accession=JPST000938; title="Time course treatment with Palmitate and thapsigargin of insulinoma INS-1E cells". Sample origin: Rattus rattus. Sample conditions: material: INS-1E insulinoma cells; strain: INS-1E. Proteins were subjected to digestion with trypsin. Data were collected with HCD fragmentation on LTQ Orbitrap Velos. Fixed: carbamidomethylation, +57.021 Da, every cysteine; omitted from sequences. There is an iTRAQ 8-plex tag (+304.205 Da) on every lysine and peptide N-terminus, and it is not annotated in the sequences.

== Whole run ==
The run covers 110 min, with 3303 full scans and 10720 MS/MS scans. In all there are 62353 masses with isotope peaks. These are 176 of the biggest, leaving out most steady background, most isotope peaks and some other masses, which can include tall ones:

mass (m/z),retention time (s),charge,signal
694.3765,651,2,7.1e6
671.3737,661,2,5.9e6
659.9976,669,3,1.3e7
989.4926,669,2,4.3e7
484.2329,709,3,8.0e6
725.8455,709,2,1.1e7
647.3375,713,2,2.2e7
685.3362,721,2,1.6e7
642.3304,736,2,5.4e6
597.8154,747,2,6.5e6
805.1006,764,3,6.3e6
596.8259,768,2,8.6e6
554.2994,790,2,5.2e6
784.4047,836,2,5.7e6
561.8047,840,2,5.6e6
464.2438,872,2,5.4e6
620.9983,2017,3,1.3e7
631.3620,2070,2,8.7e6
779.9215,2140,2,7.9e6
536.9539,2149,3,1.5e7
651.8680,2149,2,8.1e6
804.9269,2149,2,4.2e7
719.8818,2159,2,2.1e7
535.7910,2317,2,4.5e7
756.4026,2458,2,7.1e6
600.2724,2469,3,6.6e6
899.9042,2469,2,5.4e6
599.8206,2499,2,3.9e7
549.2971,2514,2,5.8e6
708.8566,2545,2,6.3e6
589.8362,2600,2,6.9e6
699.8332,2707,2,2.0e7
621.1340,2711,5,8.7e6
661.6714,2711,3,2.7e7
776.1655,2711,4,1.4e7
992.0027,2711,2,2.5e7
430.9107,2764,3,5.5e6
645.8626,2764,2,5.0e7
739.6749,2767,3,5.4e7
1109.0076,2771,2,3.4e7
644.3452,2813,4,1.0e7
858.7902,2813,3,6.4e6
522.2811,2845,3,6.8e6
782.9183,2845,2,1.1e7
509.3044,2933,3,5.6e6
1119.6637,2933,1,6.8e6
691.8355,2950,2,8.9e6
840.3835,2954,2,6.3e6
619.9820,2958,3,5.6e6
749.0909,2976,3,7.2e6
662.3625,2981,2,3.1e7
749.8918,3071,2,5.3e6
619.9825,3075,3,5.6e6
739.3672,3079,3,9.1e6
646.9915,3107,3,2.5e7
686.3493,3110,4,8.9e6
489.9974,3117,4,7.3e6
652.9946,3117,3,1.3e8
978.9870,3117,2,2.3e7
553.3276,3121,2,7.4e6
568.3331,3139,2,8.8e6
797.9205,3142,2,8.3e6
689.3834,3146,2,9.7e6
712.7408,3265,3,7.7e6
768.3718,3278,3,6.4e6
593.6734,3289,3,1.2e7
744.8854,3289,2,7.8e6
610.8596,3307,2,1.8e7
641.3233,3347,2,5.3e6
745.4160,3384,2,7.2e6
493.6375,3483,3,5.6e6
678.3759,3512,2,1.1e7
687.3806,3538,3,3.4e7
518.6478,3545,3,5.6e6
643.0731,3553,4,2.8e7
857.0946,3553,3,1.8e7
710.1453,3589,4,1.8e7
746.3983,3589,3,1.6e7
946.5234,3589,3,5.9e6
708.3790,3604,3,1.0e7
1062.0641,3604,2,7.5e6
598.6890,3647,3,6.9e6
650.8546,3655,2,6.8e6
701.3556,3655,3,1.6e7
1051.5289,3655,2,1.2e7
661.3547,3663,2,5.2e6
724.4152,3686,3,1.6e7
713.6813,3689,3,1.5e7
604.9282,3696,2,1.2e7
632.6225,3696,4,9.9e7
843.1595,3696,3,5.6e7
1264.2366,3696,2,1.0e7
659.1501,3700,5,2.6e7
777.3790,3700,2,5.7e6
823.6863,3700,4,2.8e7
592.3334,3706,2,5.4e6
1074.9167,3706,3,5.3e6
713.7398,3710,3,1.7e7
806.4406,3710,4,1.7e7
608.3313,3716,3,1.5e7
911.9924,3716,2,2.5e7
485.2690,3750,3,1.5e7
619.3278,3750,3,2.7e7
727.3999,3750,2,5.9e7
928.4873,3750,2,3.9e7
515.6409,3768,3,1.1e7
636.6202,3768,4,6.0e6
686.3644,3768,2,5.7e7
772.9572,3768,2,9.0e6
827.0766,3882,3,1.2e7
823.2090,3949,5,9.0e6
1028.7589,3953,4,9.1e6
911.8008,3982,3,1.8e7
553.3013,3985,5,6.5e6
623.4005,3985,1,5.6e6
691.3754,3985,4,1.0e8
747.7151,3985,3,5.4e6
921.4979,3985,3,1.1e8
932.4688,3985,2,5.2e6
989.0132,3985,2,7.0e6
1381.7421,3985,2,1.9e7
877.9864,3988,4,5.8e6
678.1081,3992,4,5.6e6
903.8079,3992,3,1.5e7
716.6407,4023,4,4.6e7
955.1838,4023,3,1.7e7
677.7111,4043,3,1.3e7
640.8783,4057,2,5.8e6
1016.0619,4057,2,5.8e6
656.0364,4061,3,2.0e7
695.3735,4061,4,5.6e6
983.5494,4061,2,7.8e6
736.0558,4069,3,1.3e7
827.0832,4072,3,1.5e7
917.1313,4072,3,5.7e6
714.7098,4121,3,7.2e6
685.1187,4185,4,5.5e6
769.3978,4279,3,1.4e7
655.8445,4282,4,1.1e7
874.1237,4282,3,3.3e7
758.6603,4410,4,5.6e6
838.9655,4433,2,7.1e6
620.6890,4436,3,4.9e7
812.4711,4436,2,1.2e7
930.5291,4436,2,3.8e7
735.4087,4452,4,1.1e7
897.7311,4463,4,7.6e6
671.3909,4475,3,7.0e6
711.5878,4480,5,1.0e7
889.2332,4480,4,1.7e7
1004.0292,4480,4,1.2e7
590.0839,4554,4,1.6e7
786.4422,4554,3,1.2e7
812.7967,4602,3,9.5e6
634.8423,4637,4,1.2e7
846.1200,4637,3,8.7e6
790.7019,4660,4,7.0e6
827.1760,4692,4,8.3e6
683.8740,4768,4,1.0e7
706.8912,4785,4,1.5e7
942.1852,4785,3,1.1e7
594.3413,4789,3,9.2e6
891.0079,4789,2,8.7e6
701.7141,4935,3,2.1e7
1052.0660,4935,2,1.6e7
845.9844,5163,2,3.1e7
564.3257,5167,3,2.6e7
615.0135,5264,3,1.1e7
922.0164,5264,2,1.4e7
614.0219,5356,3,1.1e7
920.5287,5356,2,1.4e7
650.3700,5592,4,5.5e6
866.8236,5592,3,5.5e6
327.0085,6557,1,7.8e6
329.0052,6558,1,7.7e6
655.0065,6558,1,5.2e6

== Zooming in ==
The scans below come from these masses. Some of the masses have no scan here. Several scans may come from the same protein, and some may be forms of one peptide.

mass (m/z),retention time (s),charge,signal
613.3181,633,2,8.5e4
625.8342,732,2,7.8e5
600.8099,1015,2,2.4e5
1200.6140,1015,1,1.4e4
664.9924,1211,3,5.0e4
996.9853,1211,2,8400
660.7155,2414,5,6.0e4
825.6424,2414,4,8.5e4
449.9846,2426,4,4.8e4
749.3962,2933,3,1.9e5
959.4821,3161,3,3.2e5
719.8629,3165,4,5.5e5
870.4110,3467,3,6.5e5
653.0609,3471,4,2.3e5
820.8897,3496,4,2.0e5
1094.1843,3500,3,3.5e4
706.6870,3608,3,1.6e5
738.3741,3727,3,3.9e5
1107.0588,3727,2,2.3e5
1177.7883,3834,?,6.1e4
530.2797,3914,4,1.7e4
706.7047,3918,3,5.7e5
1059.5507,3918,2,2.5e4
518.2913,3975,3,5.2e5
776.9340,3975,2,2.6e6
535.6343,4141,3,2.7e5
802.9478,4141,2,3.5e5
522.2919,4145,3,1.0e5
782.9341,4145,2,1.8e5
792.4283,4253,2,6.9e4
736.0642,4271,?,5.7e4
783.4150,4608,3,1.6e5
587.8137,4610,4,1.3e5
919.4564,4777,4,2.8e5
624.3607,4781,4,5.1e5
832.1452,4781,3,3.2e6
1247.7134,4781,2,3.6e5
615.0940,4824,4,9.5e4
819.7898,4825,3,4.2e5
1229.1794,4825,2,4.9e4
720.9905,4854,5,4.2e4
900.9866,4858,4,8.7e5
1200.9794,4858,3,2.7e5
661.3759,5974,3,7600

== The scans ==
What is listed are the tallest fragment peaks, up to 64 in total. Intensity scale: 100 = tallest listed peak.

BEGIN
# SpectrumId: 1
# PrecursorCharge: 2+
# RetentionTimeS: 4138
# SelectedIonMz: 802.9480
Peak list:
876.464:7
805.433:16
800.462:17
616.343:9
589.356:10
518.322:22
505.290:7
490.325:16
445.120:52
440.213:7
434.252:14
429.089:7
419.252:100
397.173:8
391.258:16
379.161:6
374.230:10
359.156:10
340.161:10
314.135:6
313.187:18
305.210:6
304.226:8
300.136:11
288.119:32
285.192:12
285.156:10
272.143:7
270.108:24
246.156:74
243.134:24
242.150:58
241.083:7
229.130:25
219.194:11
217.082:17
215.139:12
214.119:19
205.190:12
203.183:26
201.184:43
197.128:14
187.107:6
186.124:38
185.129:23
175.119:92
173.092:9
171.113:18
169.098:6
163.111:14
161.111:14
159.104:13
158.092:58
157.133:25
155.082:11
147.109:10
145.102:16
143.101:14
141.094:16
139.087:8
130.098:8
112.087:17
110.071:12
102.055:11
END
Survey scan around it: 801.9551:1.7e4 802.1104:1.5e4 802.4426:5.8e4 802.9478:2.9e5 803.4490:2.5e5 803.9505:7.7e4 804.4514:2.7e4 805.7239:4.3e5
Identified fragments:
175.119 y1 +R
246.156 y2 +A
616.343 y6
800.462 y8 +AL
419.252 b1 +N
518.322 b2 +V
589.356 b3 +A
805.433 b5 +TD
876.464 b6 +A
158.092 y1-NH3
229.130 y2-NH3
391.258 a1
490.325 a2
242.150 internal ALG
270.108 internal ATD-H2O
288.119 internal ATD
313.187 internal ALGA
359.156 internal ATDA
102.055 imm E
112.087 imm R-NH3
305.210 tag ion
Possible sequences:
  NVATDALGALEAR, probability 99%
Source protein: Receptor expression-enhancing protein 6 (Reep6, Q5XI60, Rattus norvegicus)

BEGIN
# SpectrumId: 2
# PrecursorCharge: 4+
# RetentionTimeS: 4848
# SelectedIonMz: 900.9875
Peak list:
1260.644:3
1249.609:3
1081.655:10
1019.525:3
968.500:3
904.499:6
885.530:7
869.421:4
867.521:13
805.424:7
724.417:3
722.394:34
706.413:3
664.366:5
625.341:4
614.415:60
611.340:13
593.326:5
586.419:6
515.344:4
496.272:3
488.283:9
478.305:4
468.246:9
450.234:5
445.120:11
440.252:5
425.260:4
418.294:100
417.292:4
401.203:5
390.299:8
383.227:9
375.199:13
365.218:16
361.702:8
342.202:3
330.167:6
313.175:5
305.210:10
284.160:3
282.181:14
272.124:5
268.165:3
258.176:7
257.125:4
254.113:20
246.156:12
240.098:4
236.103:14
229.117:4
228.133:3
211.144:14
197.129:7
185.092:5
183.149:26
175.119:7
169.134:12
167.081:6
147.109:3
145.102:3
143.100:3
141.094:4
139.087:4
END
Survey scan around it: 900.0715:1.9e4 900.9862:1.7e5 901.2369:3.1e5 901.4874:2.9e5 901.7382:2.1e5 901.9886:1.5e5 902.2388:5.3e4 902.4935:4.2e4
Identified fragments:
175.119 y1 +R
246.156 y2 +A
375.199 y3 +E
488.283 y4 +I
625.341 y5 +H
313.175 y5^2+
722.394 y6 +P
361.702 y6^2+
869.421 y7 +M[Oxidation]
968.500 y8 +V
1260.644 y22^2+
418.294 b1 +I
515.344 b2 +P
614.415 b3 +V
885.530 b6 +PSS
1081.655 b8 +PV
805.424 y7-CH4SO
904.499 y8-CH4SO
1019.525 y9-CH4SO
1249.609 y11-CH4SO
867.521 b6-H2O
390.299 a1
586.419 a3
167.081 internal PS-H2O
169.134 internal PV-CO
183.149 internal PI-CO
185.092 internal PS
197.129 internal PV
211.144 internal PI
228.133 internal VQ
229.117 internal ID
254.113 internal PSS-H2O
257.125 internal QQ
272.124 internal PSS
282.181 internal PIA
284.160 internal VPS
330.167 internal TID
342.202 internal IDL
383.227 internal PIAT
401.203 internal ATID
468.246 internal PVPSS
478.305 internal PVPIA
611.340 internal PIATID
305.210 tag ion
Possible sequences:
  IPVPSSPVPIATIDLVQQQTEDVM[Oxidation]PHIEAR, probability 90%
Source protein: Major facilitator superfamily domain-containing protein 6 (Mfsd6, A6INV8, Rattus norvegicus)

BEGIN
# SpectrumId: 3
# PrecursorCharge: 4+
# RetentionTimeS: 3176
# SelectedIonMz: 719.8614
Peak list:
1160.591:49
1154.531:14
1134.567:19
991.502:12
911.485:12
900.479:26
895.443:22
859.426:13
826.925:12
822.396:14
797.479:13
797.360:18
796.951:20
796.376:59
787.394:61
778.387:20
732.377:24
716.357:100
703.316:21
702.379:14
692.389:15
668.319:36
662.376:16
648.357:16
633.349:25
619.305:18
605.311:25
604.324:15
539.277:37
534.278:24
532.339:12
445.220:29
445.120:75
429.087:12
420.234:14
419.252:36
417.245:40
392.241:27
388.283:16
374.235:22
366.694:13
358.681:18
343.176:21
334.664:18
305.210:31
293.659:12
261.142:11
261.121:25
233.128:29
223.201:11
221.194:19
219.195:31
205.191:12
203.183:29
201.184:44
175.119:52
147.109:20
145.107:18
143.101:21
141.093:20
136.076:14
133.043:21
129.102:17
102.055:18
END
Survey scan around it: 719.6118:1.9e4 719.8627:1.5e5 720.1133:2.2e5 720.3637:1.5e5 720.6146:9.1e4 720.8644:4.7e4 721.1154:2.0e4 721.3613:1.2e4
Identified fragments:
175.119 y1 +R
417.245 y3 +LE
619.305 y5 +SD
716.357 y6 +P
358.681 y6^2+
787.394 y7 +A
900.479 y8 +I
1160.591 y10 +PY
796.951 y11^2+ +K
911.485 y14^2+ +GGD
991.502 y15^2+ +C
392.241 b1 +S
539.277 b2 +M[Oxidation]
668.319 b3 +E
796.376 b4 +Q
895.443 b5 +V
604.324 b3-CH4SO
732.377 b4-CH4SO
662.376 internal GGDK
102.055 imm E
133.043 imm C(cam)
136.076 imm Y
305.210 tag ion
Possible sequences:
  SM[Oxidation]EQVCGGDKPYIAPSDLER, probability 99%
Source protein: Atlastin GTPase 2 (Atl2, A0ABK0L7Q4, Rattus norvegicus)

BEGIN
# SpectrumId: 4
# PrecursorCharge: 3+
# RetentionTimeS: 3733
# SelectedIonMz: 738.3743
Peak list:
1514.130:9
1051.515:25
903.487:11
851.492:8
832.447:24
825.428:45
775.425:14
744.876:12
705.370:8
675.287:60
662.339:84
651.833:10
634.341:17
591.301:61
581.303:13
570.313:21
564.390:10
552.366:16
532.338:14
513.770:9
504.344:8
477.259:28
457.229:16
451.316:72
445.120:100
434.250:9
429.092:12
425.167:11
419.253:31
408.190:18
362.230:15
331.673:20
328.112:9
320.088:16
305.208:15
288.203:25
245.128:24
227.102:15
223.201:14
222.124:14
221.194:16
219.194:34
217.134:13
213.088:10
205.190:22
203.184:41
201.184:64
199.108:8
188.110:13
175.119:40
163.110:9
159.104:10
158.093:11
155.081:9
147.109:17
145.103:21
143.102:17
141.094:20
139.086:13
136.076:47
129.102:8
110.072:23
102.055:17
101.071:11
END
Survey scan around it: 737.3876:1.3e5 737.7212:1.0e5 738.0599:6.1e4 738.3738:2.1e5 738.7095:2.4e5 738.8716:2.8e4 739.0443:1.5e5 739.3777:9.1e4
Identified fragments:
175.119 y1 +R
581.303 y5
825.428 y7 +PF
1051.515 y9 +PE
362.230 b1 +G
477.259 b2 +D
591.301 b3 +N
662.339 b4 +A
775.425 b5 +L
832.447 b6 +G
903.487 b7 +A
158.093 y1-NH3
245.128 y2-NH3
634.341 a4
408.190 internal PFY
102.055 imm E
136.076 imm Y
305.208 tag ion
Possible sequences:
  GDNALGAASTPEPFYVGSR, probability 99%
Source protein: Mex-3 RNA binding family member D (Mex3d, F1M5V7, Rattus norvegicus)

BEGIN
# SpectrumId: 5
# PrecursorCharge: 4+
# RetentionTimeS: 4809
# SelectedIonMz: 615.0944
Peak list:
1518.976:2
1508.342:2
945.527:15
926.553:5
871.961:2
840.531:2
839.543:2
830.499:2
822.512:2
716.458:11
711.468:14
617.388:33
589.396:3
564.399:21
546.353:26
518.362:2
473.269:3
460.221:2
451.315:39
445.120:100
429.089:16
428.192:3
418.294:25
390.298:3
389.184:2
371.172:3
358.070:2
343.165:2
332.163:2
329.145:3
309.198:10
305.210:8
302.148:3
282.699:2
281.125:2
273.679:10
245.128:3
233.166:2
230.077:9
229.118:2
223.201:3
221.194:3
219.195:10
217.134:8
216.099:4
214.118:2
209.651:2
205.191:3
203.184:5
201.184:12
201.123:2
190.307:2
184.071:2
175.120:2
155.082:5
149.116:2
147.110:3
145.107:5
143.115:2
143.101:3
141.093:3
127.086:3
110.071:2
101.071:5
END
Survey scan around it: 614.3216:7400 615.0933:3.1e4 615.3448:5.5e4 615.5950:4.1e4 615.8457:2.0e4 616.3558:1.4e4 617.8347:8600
Identified fragments:
451.315 y1 +K
564.399 y2 +I
282.699 y2^2+
711.468 y3 +F
926.553 y5 +SQ
418.294 b1 +I
546.353 b2 +Q
617.388 b3 +A
716.458 b4 +V
830.499 b5 +N
945.527 b6 +D
390.298 a1
518.362 a2
589.396 a3
127.086 internal GP-CO
155.082 internal GP
201.123 internal DI-CO
214.118 internal VN
216.099 internal SQ
217.134 internal PF-CO
229.118 internal DI
230.077 internal ND
245.128 internal PF
302.148 internal GPF
329.145 internal VND
332.163 internal PFS
343.165 internal NDI
389.184 internal GPFS
460.221 internal PFSQ
101.071 imm Q
305.210 tag ion
Possible sequences:
  IQAVNDIGDGPFSQFIK, probability 99%
Source protein: Fibronectin type III domain containing 3B (Fndc3b, A0ABK0LL52, Rattus norvegicus)

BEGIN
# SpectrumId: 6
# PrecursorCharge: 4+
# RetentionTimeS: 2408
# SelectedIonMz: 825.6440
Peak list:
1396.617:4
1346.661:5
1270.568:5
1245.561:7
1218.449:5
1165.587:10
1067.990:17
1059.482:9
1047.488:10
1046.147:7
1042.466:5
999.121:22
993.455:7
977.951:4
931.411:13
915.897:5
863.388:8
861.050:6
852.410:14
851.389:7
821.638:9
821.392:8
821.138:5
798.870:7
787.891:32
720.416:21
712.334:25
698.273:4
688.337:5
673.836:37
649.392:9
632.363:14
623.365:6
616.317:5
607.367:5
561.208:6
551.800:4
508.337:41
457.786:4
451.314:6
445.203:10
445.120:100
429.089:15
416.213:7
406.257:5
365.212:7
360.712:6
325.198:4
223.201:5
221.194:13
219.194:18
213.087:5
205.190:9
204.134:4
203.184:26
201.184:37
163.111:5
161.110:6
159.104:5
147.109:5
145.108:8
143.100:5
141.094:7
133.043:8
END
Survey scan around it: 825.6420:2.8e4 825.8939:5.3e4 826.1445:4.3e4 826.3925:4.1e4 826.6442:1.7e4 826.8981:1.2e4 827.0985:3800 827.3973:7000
Identified fragments:
451.314 y1 +K
508.337 y2 +G
623.365 y3 +D
720.416 y4 +P
360.712 y4^2+
1165.587 y8
798.870 y11^2+ +CRD
863.388 y12^2+ +E
406.257 b1 +T
649.392 b3 +SR
325.198 b3^2+
551.800 b7^2+
616.317 b8^2+ +E
1346.661 b9 +D
673.836 b9^2+
787.891 b11^2+ +ID
852.410 b12^2+ +E
1067.990 b15^2+ +CRD
712.334 b15^3+
1396.617 b21^2+
931.411 b21^3+
632.363 b3-NH3
365.212 b4-NH3^2+
1059.482 b15-NH3^2+
821.138 p-H2O^4+
821.392 p-NH3^4+
213.087 internal DP
561.208 internal DECR
698.273 internal PPVCED
133.043 imm C(cam)
821.638 p-NH3^4+ isotope
Possible sequences:
  TSRPPVCEDIDECRDPSTCPDGK, probability 99%
Source protein: Latent transforming growth factor beta binding protein 3 (Ltbp3, A0A8I6AVC5, Rattus norvegicus)

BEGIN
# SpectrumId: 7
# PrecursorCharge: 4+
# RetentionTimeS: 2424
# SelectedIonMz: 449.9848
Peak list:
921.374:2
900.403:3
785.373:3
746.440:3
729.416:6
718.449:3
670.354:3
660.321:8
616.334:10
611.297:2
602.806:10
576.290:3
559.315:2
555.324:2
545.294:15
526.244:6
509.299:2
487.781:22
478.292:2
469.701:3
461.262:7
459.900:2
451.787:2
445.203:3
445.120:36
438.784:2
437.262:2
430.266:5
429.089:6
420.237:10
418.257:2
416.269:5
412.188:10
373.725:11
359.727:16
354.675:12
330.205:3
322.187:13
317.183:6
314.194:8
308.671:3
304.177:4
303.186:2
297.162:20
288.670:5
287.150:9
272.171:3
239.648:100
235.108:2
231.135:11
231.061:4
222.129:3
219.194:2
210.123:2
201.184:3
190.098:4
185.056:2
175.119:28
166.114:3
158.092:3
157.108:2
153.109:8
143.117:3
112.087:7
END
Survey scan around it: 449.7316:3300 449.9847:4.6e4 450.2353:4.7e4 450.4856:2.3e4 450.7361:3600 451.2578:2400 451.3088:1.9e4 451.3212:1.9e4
Identified fragments:
175.119 y1 +R
166.114 y2^2+ +R
478.292 y3 +F
239.648 y3^2+
297.162 y4^2+ +D
354.675 y5^2+ +D
412.188 y6^2+ +D
469.701 y7^2+ +D
526.244 y8^2+ +I
611.297 y10^2+ +GI
459.900 y11^3+ +R
420.237 b1 +D
288.670 b2^2+ +R
317.183 b3^2+ +G
746.440 b4 +I
373.725 b4^2+
430.266 b5^2+ +I
487.781 b6^2+ +D
545.294 b7^2+ +D
602.806 b8^2+ +D
660.321 b9^2+ +D
157.108 y1-H2O
158.092 y1-NH3
314.194 y2-NH3
461.262 y3-NH3
231.135 y3-NH3^2+
576.290 y4-NH3
921.374 y7-NH3
559.315 b2-NH3
616.334 b3-NH3
308.671 b3-NH3^2+
729.416 b4-NH3
718.449 a4
231.061 internal DD
304.177 internal FR
112.087 imm R-NH3
Possible sequences:
  DRGIIDDDDFRR, probability 99%
Source protein: RNA uridylyltransferase (Tut7, A0A8I6GE00, Rattus norvegicus)

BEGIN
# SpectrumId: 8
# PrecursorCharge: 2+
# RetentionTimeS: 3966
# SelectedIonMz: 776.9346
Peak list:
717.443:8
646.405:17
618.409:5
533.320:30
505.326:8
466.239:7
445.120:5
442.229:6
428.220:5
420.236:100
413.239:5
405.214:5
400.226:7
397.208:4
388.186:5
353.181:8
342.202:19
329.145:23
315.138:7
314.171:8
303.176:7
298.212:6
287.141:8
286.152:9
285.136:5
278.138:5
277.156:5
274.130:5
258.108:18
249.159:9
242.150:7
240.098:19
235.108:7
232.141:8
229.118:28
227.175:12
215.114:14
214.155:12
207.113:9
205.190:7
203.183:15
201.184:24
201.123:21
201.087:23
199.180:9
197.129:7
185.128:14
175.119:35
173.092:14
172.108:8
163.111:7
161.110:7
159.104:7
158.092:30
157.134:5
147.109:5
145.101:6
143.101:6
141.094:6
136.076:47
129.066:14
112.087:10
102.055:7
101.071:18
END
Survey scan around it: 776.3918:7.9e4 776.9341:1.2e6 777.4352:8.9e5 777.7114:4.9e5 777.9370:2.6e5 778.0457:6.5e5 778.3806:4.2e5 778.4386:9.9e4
Identified fragments:
175.119 y1 +R
232.141 y2 +G
303.176 y3 +A
466.239 y4 +Y
420.236 b1 +D
533.320 b2 +L
646.405 b3 +L
717.443 b4 +A
158.092 y1-NH3
215.114 y2-NH3
286.152 y3-NH3
505.326 a2
618.409 a3
298.212 internal LLA
314.171 internal LAE
329.145 internal AEQ
405.214 internal QLY
442.229 internal LAEQ
101.071 imm Q
102.055 imm E
112.087 imm R-NH3
136.076 imm Y
Possible sequences:
  DLLAEQLYAGR, probability 99%
Source protein: Protein THEM6 (Them6, Q5XIE1, Rattus norvegicus)

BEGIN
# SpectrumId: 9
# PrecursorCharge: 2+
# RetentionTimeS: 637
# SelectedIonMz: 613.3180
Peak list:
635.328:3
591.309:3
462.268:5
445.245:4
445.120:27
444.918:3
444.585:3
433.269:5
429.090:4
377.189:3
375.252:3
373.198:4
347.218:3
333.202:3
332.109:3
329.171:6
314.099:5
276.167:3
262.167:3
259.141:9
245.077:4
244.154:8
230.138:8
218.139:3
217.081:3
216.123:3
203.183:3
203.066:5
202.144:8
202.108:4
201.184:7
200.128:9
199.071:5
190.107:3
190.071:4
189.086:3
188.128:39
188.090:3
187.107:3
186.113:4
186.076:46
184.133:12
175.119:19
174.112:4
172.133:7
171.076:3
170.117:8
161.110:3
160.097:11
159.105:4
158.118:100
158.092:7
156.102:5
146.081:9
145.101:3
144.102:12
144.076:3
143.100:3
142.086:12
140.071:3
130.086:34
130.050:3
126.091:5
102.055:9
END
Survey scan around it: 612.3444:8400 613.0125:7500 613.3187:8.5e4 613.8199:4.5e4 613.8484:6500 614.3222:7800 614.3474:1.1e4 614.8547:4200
Identified fragments:
175.119 y1 +R
276.167 y2 +T
462.268 y4 +SV
591.309 y5 +E
433.269 b1 +Q
635.328 b3 +SD
158.092 y1-NH3
259.141 y2-NH3
445.245 y4-NH3
102.055 imm E
Possible sequences:
  QSDESVTR, probability 90%
Source protein: BTB/POZ domain-containing protein 8 (Btbd8, D4A0X3, Rattus norvegicus)

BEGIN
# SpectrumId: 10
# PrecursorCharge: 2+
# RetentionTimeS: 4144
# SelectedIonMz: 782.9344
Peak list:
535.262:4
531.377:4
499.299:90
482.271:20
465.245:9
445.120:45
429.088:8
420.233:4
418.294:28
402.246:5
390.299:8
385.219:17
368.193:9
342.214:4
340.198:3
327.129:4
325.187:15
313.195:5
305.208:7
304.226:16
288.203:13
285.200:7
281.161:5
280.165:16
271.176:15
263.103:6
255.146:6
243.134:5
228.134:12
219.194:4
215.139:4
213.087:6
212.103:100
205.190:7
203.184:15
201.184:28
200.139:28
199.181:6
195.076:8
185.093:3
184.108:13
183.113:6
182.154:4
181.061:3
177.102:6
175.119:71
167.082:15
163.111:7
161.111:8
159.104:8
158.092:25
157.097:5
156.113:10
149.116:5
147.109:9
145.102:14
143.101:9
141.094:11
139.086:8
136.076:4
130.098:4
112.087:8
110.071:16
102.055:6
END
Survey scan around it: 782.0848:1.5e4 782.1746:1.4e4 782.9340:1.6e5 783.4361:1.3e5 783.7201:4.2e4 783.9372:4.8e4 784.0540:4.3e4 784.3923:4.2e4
Identified fragments:
175.119 y1 +R
288.203 y2 +I
402.246 y3 +N
499.299 y4 +P
418.294 b1 +L
531.377 b2 +L
158.092 y1-NH3
271.176 y2-NH3
385.219 y3-NH3
482.271 y4-NH3
390.299 a1
325.187 internal PNI
327.129 internal DPN
102.055 imm E
112.087 imm R-NH3
305.208 tag ion
Possible sequences:
  LLESGFDPNIR, probability 99%
Source protein: Ankyrin repeat domain-containing protein 46 (Ankrd46, Q76K24, Rattus norvegicus)

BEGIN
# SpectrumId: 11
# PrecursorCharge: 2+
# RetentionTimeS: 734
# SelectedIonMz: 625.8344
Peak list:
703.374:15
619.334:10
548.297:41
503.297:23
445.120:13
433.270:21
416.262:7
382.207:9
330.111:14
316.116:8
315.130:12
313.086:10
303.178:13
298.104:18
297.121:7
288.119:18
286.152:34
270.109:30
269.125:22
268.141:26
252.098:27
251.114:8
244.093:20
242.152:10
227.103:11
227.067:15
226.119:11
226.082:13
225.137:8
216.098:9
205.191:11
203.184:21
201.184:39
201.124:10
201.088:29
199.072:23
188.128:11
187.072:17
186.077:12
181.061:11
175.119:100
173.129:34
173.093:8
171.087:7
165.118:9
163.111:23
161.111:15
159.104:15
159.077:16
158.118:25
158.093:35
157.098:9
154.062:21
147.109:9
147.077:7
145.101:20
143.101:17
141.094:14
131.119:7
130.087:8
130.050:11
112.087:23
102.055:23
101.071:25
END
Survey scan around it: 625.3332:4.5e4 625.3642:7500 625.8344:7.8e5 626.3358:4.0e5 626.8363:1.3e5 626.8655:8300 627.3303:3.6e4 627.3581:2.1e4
Identified fragments:
175.119 y1 +R
303.178 y2 +Q
416.262 y3 +L
503.297 y4 +S
703.374 y6 +AE
433.270 b1 +Q
548.297 b2 +D
619.334 b3 +A
158.093 y1-NH3
286.152 y2-NH3
270.109 internal AES-H2O
288.119 internal AES
298.104 internal DAE-H2O
316.116 internal DAE
101.071 imm Q
102.055 imm E
112.087 imm R-NH3
Possible sequences:
  QDAESLQR, probability 99%
Source protein: Farnesyl pyrophosphate synthase (Fdps, P05369, Rattus norvegicus)

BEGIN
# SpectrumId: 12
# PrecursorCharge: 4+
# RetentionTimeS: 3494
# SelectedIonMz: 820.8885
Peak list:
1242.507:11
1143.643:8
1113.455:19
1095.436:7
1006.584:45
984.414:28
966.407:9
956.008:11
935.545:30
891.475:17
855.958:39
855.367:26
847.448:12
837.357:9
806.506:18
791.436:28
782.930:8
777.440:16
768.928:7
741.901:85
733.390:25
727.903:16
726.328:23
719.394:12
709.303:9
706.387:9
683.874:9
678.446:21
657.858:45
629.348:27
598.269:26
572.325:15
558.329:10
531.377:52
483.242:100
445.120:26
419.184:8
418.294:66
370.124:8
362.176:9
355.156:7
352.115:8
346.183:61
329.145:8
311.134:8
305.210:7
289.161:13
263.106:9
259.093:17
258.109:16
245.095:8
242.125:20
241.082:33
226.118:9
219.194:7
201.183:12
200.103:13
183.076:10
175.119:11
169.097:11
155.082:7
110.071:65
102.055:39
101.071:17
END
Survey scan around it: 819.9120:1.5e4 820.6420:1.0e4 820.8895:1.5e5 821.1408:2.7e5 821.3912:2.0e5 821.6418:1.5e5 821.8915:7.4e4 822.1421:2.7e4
Identified fragments:
175.119 y1 +R
289.161 y3 +GG
346.183 y4 +G
483.242 y5 +H
242.125 y5^2+
598.269 y6 +D
726.328 y7 +Q
855.367 y8 +E
984.414 y9 +E
1113.455 y10 +E
1242.507 y11 +E
418.294 b1 +L
531.377 b2 +L
678.446 b3 +F
806.506 b4 +Q
935.545 b5 +E
1006.584 b6 +A
1143.643 b7 +H
572.325 b7^2+
629.348 b8^2+ +N
657.858 b9^2+ +G
706.387 b10^2+ +P
741.901 b11^2+ +A
791.436 b12^2+ +V
855.958 b13^2+ +E
891.475 b14^2+ +A
709.303 y7-NH3
355.156 y7-NH3^2+
837.357 y8-H2O
419.184 y8-H2O^2+
966.407 y9-H2O
1095.436 y10-H2O
733.390 b11-NH3^2+
782.930 b12-NH3^2+
847.448 b13-NH3^2+
155.082 internal GP
169.097 internal PA
200.103 internal AQ
226.118 internal GPA
241.082 internal EE-H2O
258.109 internal QE
259.093 internal EE
311.134 internal QEA-H2O
329.145 internal QEA
101.071 imm Q
102.055 imm E
110.071 imm H
305.210 tag ion
Possible sequences:
  LLFQEAHNGPAVEAQEEEEEQDHGGGR, probability 99%
Source protein: Serine/threonine-protein kinase TAO1 (Taok1, O88664, Rattus norvegicus)

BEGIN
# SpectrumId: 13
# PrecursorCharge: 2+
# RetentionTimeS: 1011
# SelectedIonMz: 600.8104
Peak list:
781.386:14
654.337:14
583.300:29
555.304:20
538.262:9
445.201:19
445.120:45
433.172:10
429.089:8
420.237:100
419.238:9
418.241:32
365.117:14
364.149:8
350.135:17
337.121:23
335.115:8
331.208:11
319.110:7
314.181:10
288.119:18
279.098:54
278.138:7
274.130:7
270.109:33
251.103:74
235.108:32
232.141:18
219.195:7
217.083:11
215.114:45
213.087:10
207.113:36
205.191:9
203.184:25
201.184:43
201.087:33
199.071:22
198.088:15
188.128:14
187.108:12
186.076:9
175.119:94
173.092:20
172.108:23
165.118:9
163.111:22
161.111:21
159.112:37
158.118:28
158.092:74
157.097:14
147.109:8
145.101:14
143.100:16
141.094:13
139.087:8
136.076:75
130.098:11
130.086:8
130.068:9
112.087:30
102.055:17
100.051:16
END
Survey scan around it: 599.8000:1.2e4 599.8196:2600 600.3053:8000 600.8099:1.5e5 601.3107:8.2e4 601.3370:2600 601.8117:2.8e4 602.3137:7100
Identified fragments:
175.119 y1 +R
232.141 y2 +G
331.208 y3 +V
418.241 y4 +S
781.386 y7 +YAE
420.237 b1 +D
583.300 b2 +Y
654.337 b3 +A
158.092 y1-NH3
215.114 y2-NH3
314.181 y3-NH3
555.304 a2
270.109 internal AES-H2O
288.119 internal AES
364.149 internal YAE
102.055 imm E
112.087 imm R-NH3
136.076 imm Y
419.238 y4 isotope
Possible sequences:
  DYAESVGR, probability 99%
Source protein: Nuclear receptor coactivator 5 (Ncoa5, A0A8I6AHM9, Rattus norvegicus)

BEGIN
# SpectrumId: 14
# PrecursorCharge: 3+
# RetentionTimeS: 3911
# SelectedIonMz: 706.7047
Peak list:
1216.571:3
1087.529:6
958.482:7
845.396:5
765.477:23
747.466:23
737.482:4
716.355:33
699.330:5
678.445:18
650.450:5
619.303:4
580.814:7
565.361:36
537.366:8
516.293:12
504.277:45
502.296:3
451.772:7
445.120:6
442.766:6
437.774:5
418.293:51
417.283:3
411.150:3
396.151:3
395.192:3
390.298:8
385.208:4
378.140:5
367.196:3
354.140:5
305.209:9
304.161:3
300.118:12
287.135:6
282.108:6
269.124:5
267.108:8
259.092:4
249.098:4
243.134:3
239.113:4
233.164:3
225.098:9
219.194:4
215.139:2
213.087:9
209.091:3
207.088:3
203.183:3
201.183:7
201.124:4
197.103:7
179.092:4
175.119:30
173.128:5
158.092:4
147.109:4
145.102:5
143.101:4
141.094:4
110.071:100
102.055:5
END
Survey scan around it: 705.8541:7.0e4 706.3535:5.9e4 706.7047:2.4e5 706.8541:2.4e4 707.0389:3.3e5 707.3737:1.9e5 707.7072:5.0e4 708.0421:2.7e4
Identified fragments:
175.119 y1 +R
304.161 y2 +E
504.277 y4 +SI
619.303 y5 +D
716.355 y6 +P
845.396 y7 +E
958.482 y8 +L
1087.529 y9 +E
1216.571 y10 +E
418.293 b1 +I
565.361 b2 +F
678.445 b3 +L
765.477 b4 +S
451.772 b5^2+ +H
516.293 b6^2+ +E
580.814 b7^2+ +E
158.092 y1-NH3
287.135 y2-NH3
699.330 y6-NH3
747.466 b4-H2O
442.766 b5-H2O^2+
390.298 a1
537.366 a2
650.450 a3
737.482 a4
173.128 internal LS-CO
197.103 internal SH-CO
201.124 internal LS
207.088 internal SH-H2O
213.087 internal PD
215.139 internal EL-CO
225.098 internal SH
239.113 internal HE-CO
243.134 internal EL
249.098 internal HE-H2O
259.092 internal EE
267.108 internal HE
282.108 internal PDS-H2O
300.118 internal PDS
354.140 internal SHE
378.140 internal HEE-H2O
396.151 internal HEE
102.055 imm E
110.071 imm H
305.209 tag ion
Possible sequences:
  IFLSHEELEPDSIER, probability 99%
Source protein: Multidrug resistance-associated protein 1 (Abcc1, Q8CG09, Rattus norvegicus)

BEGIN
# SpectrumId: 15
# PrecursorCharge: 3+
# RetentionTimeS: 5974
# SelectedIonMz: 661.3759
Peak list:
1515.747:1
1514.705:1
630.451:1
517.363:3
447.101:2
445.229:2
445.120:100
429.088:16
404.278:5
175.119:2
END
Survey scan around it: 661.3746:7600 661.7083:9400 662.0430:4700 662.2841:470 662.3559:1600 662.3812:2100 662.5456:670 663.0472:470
Identified fragments: -
Possible sequences: no confident match

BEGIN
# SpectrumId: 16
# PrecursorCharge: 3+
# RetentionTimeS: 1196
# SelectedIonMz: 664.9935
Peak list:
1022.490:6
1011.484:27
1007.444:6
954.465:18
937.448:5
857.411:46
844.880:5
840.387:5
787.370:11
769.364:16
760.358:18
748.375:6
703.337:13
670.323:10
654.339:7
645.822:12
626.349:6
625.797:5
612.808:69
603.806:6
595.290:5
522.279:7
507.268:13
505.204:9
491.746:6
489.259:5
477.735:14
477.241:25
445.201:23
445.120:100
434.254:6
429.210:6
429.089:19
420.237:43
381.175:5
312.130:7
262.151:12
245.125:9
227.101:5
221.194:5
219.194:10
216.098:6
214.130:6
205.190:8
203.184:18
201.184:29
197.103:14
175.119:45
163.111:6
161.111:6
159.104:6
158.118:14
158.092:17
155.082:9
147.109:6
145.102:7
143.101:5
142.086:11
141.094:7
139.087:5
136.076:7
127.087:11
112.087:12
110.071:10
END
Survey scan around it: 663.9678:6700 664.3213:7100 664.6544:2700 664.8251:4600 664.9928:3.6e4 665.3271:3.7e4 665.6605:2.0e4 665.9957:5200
Identified fragments:
175.119 y1 +R
262.151 y2 +S
477.241 y4 +SQ
703.337 y6 +PE
760.358 y7 +G
857.411 y8 +P
429.210 y8^2+
954.465 y9 +P
477.735 y9^2+
1011.484 y10 +G
612.808 y12^2+ +GR
670.323 y13^2+ +D
787.370 y15^2+ +SF
420.237 b1 +D
507.268 b2 +S
654.339 b3 +F
769.364 b4 +D
491.746 b6^2+ +GR
645.822 b10^2+
158.092 y1-NH3
245.125 y2-NH3
840.387 y8-NH3
603.806 y12-H2O^2+
489.259 b2-H2O
1022.490 b7-NH3
626.349 a3
127.087 internal GP-CO
155.082 internal GP
214.130 internal GR
216.098 internal SQ
227.101 internal PE
381.175 internal PGPE
112.087 imm R-NH3
Possible sequences:
  DSFDGRGPPGPESQSR, probability 99%
Source protein: Nuclear receptor coactivator 5 (Ncoa5, A0A8I6AHM9, Rattus norvegicus)

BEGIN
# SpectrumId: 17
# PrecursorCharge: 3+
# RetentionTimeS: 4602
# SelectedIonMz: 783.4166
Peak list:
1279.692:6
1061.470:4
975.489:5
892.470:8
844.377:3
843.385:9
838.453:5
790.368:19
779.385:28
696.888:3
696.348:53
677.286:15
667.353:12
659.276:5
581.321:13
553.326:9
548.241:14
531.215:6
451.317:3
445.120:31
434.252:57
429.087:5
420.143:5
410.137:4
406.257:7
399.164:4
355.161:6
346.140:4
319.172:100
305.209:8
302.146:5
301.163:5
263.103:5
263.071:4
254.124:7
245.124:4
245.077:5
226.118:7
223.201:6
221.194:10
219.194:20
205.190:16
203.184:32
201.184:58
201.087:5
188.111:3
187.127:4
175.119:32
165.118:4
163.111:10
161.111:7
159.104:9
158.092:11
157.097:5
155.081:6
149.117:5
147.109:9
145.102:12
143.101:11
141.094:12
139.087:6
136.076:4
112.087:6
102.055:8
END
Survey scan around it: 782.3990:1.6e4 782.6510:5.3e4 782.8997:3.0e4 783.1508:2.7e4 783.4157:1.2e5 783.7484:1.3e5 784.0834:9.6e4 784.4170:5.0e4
Identified fragments:
175.119 y1 +R
319.172 y3 +GS
548.241 y5 +ND
677.286 y6 +E
790.368 y7 +L
1279.692 y9 +GK
696.888 y10^2+ +L
434.252 b1 +E
581.321 b2 +F
696.348 b3 +D
843.385 b4 +M[Oxidation]
158.092 y1-NH3
245.124 y2-NH3
301.163 y3-H2O
302.146 y3-NH3
531.215 y5-NH3
659.276 y6-H2O
779.385 b4-CH4SO
892.470 b5-CH4SO
406.257 a1
553.326 a2
263.071 internal DM[Oxidation]
263.103 internal FD
410.137 internal FDM[Oxidation]
102.055 imm E
112.087 imm R-NH3
305.209 tag ion
844.377 b4 isotope
Possible sequences:
  EFDM[Oxidation]ILGKLENDGSR, probability 99%
Source protein: Nuclear pore complex protein Nup93 (Nup93, Q66HC5, Rattus norvegicus)

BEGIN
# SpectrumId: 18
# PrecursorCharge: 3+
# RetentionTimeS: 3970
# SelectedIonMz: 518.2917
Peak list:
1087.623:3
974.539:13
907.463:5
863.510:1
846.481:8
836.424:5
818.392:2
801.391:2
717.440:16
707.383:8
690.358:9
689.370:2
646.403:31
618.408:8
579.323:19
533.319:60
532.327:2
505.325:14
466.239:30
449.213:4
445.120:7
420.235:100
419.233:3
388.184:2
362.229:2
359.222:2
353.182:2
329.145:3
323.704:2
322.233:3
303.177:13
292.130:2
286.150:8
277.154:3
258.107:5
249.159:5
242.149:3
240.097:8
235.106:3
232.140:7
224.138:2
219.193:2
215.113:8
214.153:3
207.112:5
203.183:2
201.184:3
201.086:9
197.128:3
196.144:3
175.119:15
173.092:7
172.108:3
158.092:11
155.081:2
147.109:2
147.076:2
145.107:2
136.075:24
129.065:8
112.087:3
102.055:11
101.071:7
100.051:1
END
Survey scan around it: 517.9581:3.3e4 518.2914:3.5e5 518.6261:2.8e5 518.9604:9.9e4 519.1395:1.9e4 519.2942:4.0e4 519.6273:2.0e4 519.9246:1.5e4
Same neutral mass as scan 8, in a different charge state and at about the same time. Shared peaks include that scan's b1, b2, b3, b4, y1, y2, y3 and y4.
Identified fragments:
175.119 y1 +R
232.140 y2 +G
303.177 y3 +A
466.239 y4 +Y
579.323 y5 +L
707.383 y6 +Q
836.424 y7 +E
907.463 y8 +A
420.235 b1 +D
533.319 b2 +L
646.403 b3 +L
717.440 b4 +A
846.481 b5 +E
974.539 b6 +Q
1087.623 b7 +L
158.092 y1-NH3
215.113 y2-NH3
286.150 y3-NH3
449.213 y4-NH3
690.358 y6-NH3
505.325 a2
618.408 a3
129.065 internal AG
173.092 internal AE-CO
201.086 internal AE
207.112 internal YA-CO
214.153 internal QL-CO
235.106 internal YA
240.097 internal EQ-H2O
242.149 internal QL
249.159 internal LY-CO
258.107 internal EQ
277.154 internal LY
292.130 internal YAG
329.145 internal AEQ
101.071 imm Q
102.055 imm E
112.087 imm R-NH3
136.075 imm Y
Possible sequences:
  DLLAEQLYAGR, probability 99%
Source protein: Protein THEM6 (Them6, Q5XIE1, Rattus norvegicus)

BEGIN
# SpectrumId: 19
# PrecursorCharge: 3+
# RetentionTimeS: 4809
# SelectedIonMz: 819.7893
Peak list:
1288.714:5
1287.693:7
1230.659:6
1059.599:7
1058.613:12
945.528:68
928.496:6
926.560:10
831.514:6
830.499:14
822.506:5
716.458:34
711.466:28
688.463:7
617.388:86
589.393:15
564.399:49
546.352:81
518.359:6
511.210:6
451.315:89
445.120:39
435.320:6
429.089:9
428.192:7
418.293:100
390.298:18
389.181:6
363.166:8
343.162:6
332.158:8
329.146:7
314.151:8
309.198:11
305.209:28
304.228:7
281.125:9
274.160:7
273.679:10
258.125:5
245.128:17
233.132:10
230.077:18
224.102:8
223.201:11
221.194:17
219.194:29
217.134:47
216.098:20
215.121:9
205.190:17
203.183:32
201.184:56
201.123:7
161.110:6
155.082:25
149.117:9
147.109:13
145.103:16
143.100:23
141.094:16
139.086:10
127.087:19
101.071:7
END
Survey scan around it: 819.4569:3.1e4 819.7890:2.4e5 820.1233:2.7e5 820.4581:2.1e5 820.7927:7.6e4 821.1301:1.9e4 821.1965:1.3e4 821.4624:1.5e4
The same neutral mass as scan 5, in a different charge state and at about the same time. Recurring here: scan 5's b3, b4, b5, b6, y1, y2, y3 and y5.
Identified fragments:
451.315 y1 +K
564.399 y2 +I
711.466 y3 +F
926.560 y5 +SQ
418.293 b1 +I
546.352 b2 +Q
617.388 b3 +A
716.458 b4 +V
830.499 b5 +N
945.528 b6 +D
1058.613 b7 +I
1230.659 b9 +GD
822.506 y4-NH3
928.496 b6-NH3
390.298 a1
518.359 a2
589.393 a3
688.463 a4
127.087 internal GP-CO
155.082 internal GP
216.098 internal SQ
217.134 internal PF-CO
230.077 internal ND
245.128 internal PF
314.151 internal PFS-H2O
329.146 internal VND
332.158 internal PFS
343.162 internal NDI
363.166 internal FSQ
389.181 internal GPFS
101.071 imm Q
305.209 tag ion
831.514 b5 isotope
1059.599 b7 isotope
Possible sequences:
  IQAVNDIGDGPFSQFIK, probability 99%
Source protein: Fibronectin type III domain containing 3B (Fndc3b, A0ABK0LL52, Rattus norvegicus)

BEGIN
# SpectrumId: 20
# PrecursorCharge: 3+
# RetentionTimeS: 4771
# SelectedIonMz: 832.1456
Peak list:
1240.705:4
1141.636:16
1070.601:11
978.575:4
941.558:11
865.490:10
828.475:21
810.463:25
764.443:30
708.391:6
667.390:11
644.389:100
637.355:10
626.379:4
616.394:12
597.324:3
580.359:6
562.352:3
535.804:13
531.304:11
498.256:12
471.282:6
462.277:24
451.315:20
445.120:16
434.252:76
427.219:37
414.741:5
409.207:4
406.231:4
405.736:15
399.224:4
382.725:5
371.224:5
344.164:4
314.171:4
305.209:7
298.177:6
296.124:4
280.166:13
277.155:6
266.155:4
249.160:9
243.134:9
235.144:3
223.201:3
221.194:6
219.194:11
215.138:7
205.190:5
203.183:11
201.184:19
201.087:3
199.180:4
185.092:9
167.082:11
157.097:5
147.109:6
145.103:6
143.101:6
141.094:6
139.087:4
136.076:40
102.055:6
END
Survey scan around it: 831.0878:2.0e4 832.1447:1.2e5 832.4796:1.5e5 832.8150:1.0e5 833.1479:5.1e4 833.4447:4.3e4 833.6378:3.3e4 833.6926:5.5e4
Identified fragments:
451.315 y1 +K
580.359 y2 +E
667.390 y3 +S
764.443 y4 +P
382.725 y4^2+
865.490 y5 +T
978.575 y6 +I
434.252 b1 +E
531.304 b2 +P
644.389 b3 +L
828.475 b5 +PS
941.558 b6 +L
1070.601 b7 +E
1141.636 b8 +A
1240.705 b9 +V
562.352 y2-H2O
626.379 b3-H2O
810.463 b5-H2O
616.394 a3
157.097 internal PS-CO
167.082 internal PS-H2O
185.092 internal PS
201.087 internal EA
215.138 internal IT
243.134 internal LE
249.160 internal YL-CO
277.155 internal YL
280.166 internal LPS-H2O
298.177 internal LPS
314.171 internal LEA
399.224 internal ITPS
427.219 internal PSLE
498.256 internal PSLEA
597.324 internal PSLEAV
637.355 internal PLPSLE
102.055 imm E
136.076 imm Y
305.209 tag ion
Possible sequences:
  EPLPSLEAVYLITPSEK, probability 99%
Source protein: Syntaxin-binding protein 1 (Stxbp1, P61765, Rattus norvegicus)

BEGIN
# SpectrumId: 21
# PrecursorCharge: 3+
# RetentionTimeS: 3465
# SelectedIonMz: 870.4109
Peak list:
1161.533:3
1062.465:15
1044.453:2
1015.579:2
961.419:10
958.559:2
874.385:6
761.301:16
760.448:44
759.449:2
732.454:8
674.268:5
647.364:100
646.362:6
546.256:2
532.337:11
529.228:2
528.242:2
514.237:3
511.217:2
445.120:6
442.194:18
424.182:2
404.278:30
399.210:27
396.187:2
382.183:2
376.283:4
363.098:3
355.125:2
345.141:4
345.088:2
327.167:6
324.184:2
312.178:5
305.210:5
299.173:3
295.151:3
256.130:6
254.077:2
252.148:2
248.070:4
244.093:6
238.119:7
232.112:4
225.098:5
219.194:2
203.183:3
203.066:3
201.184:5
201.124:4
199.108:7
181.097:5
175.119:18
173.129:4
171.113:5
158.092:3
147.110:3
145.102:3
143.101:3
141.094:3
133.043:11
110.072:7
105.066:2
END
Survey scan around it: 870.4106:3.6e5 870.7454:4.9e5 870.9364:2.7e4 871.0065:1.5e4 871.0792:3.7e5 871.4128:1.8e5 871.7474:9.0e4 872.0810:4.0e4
Identified fragments:
175.119 y1 +R
312.178 y2 +H
399.210 y3 +S
514.237 y4 +D
674.268 y5 +C
761.301 y6 +S
874.385 y7 +L
961.419 y8 +S
1062.465 y9 +T
1161.533 y10 +V
404.278 b1 +V
532.337 b2 +Q
647.364 b3 +D
760.448 b4 +I
958.559 b6 +PT
1015.579 b7 +G
158.092 y1-NH3
295.151 y2-NH3
382.183 y3-NH3
1044.453 y9-H2O
376.283 a1
732.454 a4
171.113 internal PT-CO
173.129 internal VT-CO
181.097 internal PT-H2O
199.108 internal PT
201.124 internal VT
203.066 internal DS
225.098 internal SH
238.119 internal PTG-H2O
244.093 internal QD
248.070 internal SC
256.130 internal PTG
327.167 internal PTGA
345.088 internal DSC-H2O
345.141 internal TGAD
363.098 internal DSC
442.194 internal PTGAD
529.228 internal PTGADS
110.072 imm H
133.043 imm C(cam)
305.210 tag ion
Possible sequences:
  VQDIPTGADSCVTSLSCDSHR, probability 99%
Source protein: Regulatory associated protein of MTOR, complex 1 (Rptor, D3ZDU2, Rattus norvegicus)

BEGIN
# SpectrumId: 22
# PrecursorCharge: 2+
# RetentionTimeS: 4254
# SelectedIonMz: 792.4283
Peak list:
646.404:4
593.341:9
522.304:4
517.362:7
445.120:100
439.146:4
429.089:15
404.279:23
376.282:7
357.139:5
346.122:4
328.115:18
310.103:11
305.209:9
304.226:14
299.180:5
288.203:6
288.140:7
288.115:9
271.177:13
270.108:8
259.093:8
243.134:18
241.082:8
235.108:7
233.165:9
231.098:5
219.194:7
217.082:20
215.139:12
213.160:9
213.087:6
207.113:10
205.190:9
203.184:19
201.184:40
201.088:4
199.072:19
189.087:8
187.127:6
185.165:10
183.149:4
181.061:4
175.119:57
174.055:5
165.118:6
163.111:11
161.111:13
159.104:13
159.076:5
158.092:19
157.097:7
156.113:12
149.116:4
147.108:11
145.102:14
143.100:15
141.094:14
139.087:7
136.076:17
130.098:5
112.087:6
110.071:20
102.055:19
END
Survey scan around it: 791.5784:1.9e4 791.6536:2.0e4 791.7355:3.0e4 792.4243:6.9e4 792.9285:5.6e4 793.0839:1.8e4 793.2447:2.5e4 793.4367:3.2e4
Identified fragments:
175.119 y1 +R
288.203 y2 +L
522.304 y4 +SF
593.341 y5 +A
404.279 b1 +V
517.362 b2 +L
646.404 b3 +E
158.092 y1-NH3
271.177 y2-NH3
376.282 a1
102.055 imm E
112.087 imm R-NH3
305.209 tag ion
Possible sequences:
  VLEESEASFLR, probability 99%
Source protein: Traf3 interacting protein 2 (Traf3ip2, A0A8I5ZS21, Rattus norvegicus)

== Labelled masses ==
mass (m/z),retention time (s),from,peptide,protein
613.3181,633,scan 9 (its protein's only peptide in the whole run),QSDESVTR,Btbd8 (rests on one peptide)
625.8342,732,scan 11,QDAESLQR,Fdps
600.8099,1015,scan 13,DYAESVGR,Ncoa5
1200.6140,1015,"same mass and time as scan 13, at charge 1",DYAESVGR,Ncoa5
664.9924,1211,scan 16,DSFDGRGPPGPESQSR,Ncoa5
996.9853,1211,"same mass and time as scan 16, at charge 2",DSFDGRGPPGPESQSR,Ncoa5
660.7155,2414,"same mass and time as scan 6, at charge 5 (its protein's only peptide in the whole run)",TSRPPVCEDIDECRDPSTCPDGK,Ltbp3 (rests on one peptide)
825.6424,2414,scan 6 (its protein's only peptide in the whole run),TSRPPVCEDIDECRDPSTCPDGK,Ltbp3 (rests on one peptide)
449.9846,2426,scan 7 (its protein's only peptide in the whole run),DRGIIDDDDFRR,Tut7 (rests on one peptide)
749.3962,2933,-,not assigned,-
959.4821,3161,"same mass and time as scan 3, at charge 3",SM[Oxidation]EQVCGGDKPYIAPSDLER,Atl2
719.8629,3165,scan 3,SM[Oxidation]EQVCGGDKPYIAPSDLER,Atl2
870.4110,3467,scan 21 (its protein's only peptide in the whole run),VQDIPTGADSCVTSLSCDSHR,Rptor (rests on one peptide)
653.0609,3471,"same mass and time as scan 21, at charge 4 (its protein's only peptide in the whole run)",VQDIPTGADSCVTSLSCDSHR,Rptor (rests on one peptide)
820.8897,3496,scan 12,LLFQEAHNGPAVEAQEEEEEQDHGGGR,Taok1
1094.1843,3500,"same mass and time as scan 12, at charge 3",LLFQEAHNGPAVEAQEEEEEQDHGGGR,Taok1
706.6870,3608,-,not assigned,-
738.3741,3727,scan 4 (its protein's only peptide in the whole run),GDNALGAASTPEPFYVGSR,Mex3d (rests on one peptide)
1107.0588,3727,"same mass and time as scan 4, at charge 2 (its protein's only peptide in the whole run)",GDNALGAASTPEPFYVGSR,Mex3d (rests on one peptide)
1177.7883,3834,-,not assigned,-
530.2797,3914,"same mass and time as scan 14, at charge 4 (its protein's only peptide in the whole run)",IFLSHEELEPDSIER,Abcc1 (rests on one peptide)
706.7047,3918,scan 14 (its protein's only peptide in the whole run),IFLSHEELEPDSIER,Abcc1 (rests on one peptide)
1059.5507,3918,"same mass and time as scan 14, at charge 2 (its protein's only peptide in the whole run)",IFLSHEELEPDSIER,Abcc1 (rests on one peptide)
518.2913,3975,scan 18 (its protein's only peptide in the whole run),DLLAEQLYAGR,Them6 (rests on one peptide)
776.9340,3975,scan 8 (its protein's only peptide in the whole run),DLLAEQLYAGR,Them6 (rests on one peptide)
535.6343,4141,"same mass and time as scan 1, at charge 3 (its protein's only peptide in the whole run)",NVATDALGALEAR,Reep6 (rests on one peptide)
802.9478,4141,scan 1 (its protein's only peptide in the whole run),NVATDALGALEAR,Reep6 (rests on one peptide)
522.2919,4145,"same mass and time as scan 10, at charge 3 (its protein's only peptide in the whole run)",LLESGFDPNIR,Ankrd46 (rests on one peptide)
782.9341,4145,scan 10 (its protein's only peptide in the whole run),LLESGFDPNIR,Ankrd46 (rests on one peptide)
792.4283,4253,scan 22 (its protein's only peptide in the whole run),VLEESEASFLR,Traf3ip2 (rests on one peptide)
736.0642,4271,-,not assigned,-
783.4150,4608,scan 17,EFDM[Oxidation]ILGKLENDGSR,Nup93
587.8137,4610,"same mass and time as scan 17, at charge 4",EFDM[Oxidation]ILGKLENDGSR,Nup93
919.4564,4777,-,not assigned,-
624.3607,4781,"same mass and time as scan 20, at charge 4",EPLPSLEAVYLITPSEK,Stxbp1
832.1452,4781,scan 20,EPLPSLEAVYLITPSEK,Stxbp1
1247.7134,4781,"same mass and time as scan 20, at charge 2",EPLPSLEAVYLITPSEK,Stxbp1
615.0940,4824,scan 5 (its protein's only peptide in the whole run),IQAVNDIGDGPFSQFIK,Fndc3b (rests on one peptide)
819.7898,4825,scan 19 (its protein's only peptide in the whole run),IQAVNDIGDGPFSQFIK,Fndc3b (rests on one peptide)
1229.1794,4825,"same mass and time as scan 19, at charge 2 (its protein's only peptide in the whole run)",IQAVNDIGDGPFSQFIK,Fndc3b (rests on one peptide)
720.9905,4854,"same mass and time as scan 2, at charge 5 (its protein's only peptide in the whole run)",IPVPSSPVPIATIDLVQQQTEDVM[Oxidation]PHIEAR,Mfsd6 (rests on one peptide)
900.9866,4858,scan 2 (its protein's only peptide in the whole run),IPVPSSPVPIATIDLVQQQTEDVM[Oxidation]PHIEAR,Mfsd6 (rests on one peptide)
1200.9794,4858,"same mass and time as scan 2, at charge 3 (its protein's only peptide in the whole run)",IPVPSSPVPIATIDLVQQQTEDVM[Oxidation]PHIEAR,Mfsd6 (rests on one peptide)
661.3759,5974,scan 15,not assigned,-

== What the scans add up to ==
- Scans 13 and 16: 2 peptides of Nuclear receptor coactivator 5 (Ncoa5, A0A8I6AHM9, Rattus norvegicus). These scans cover residues 157-172 and 218-225 of its 586 residues.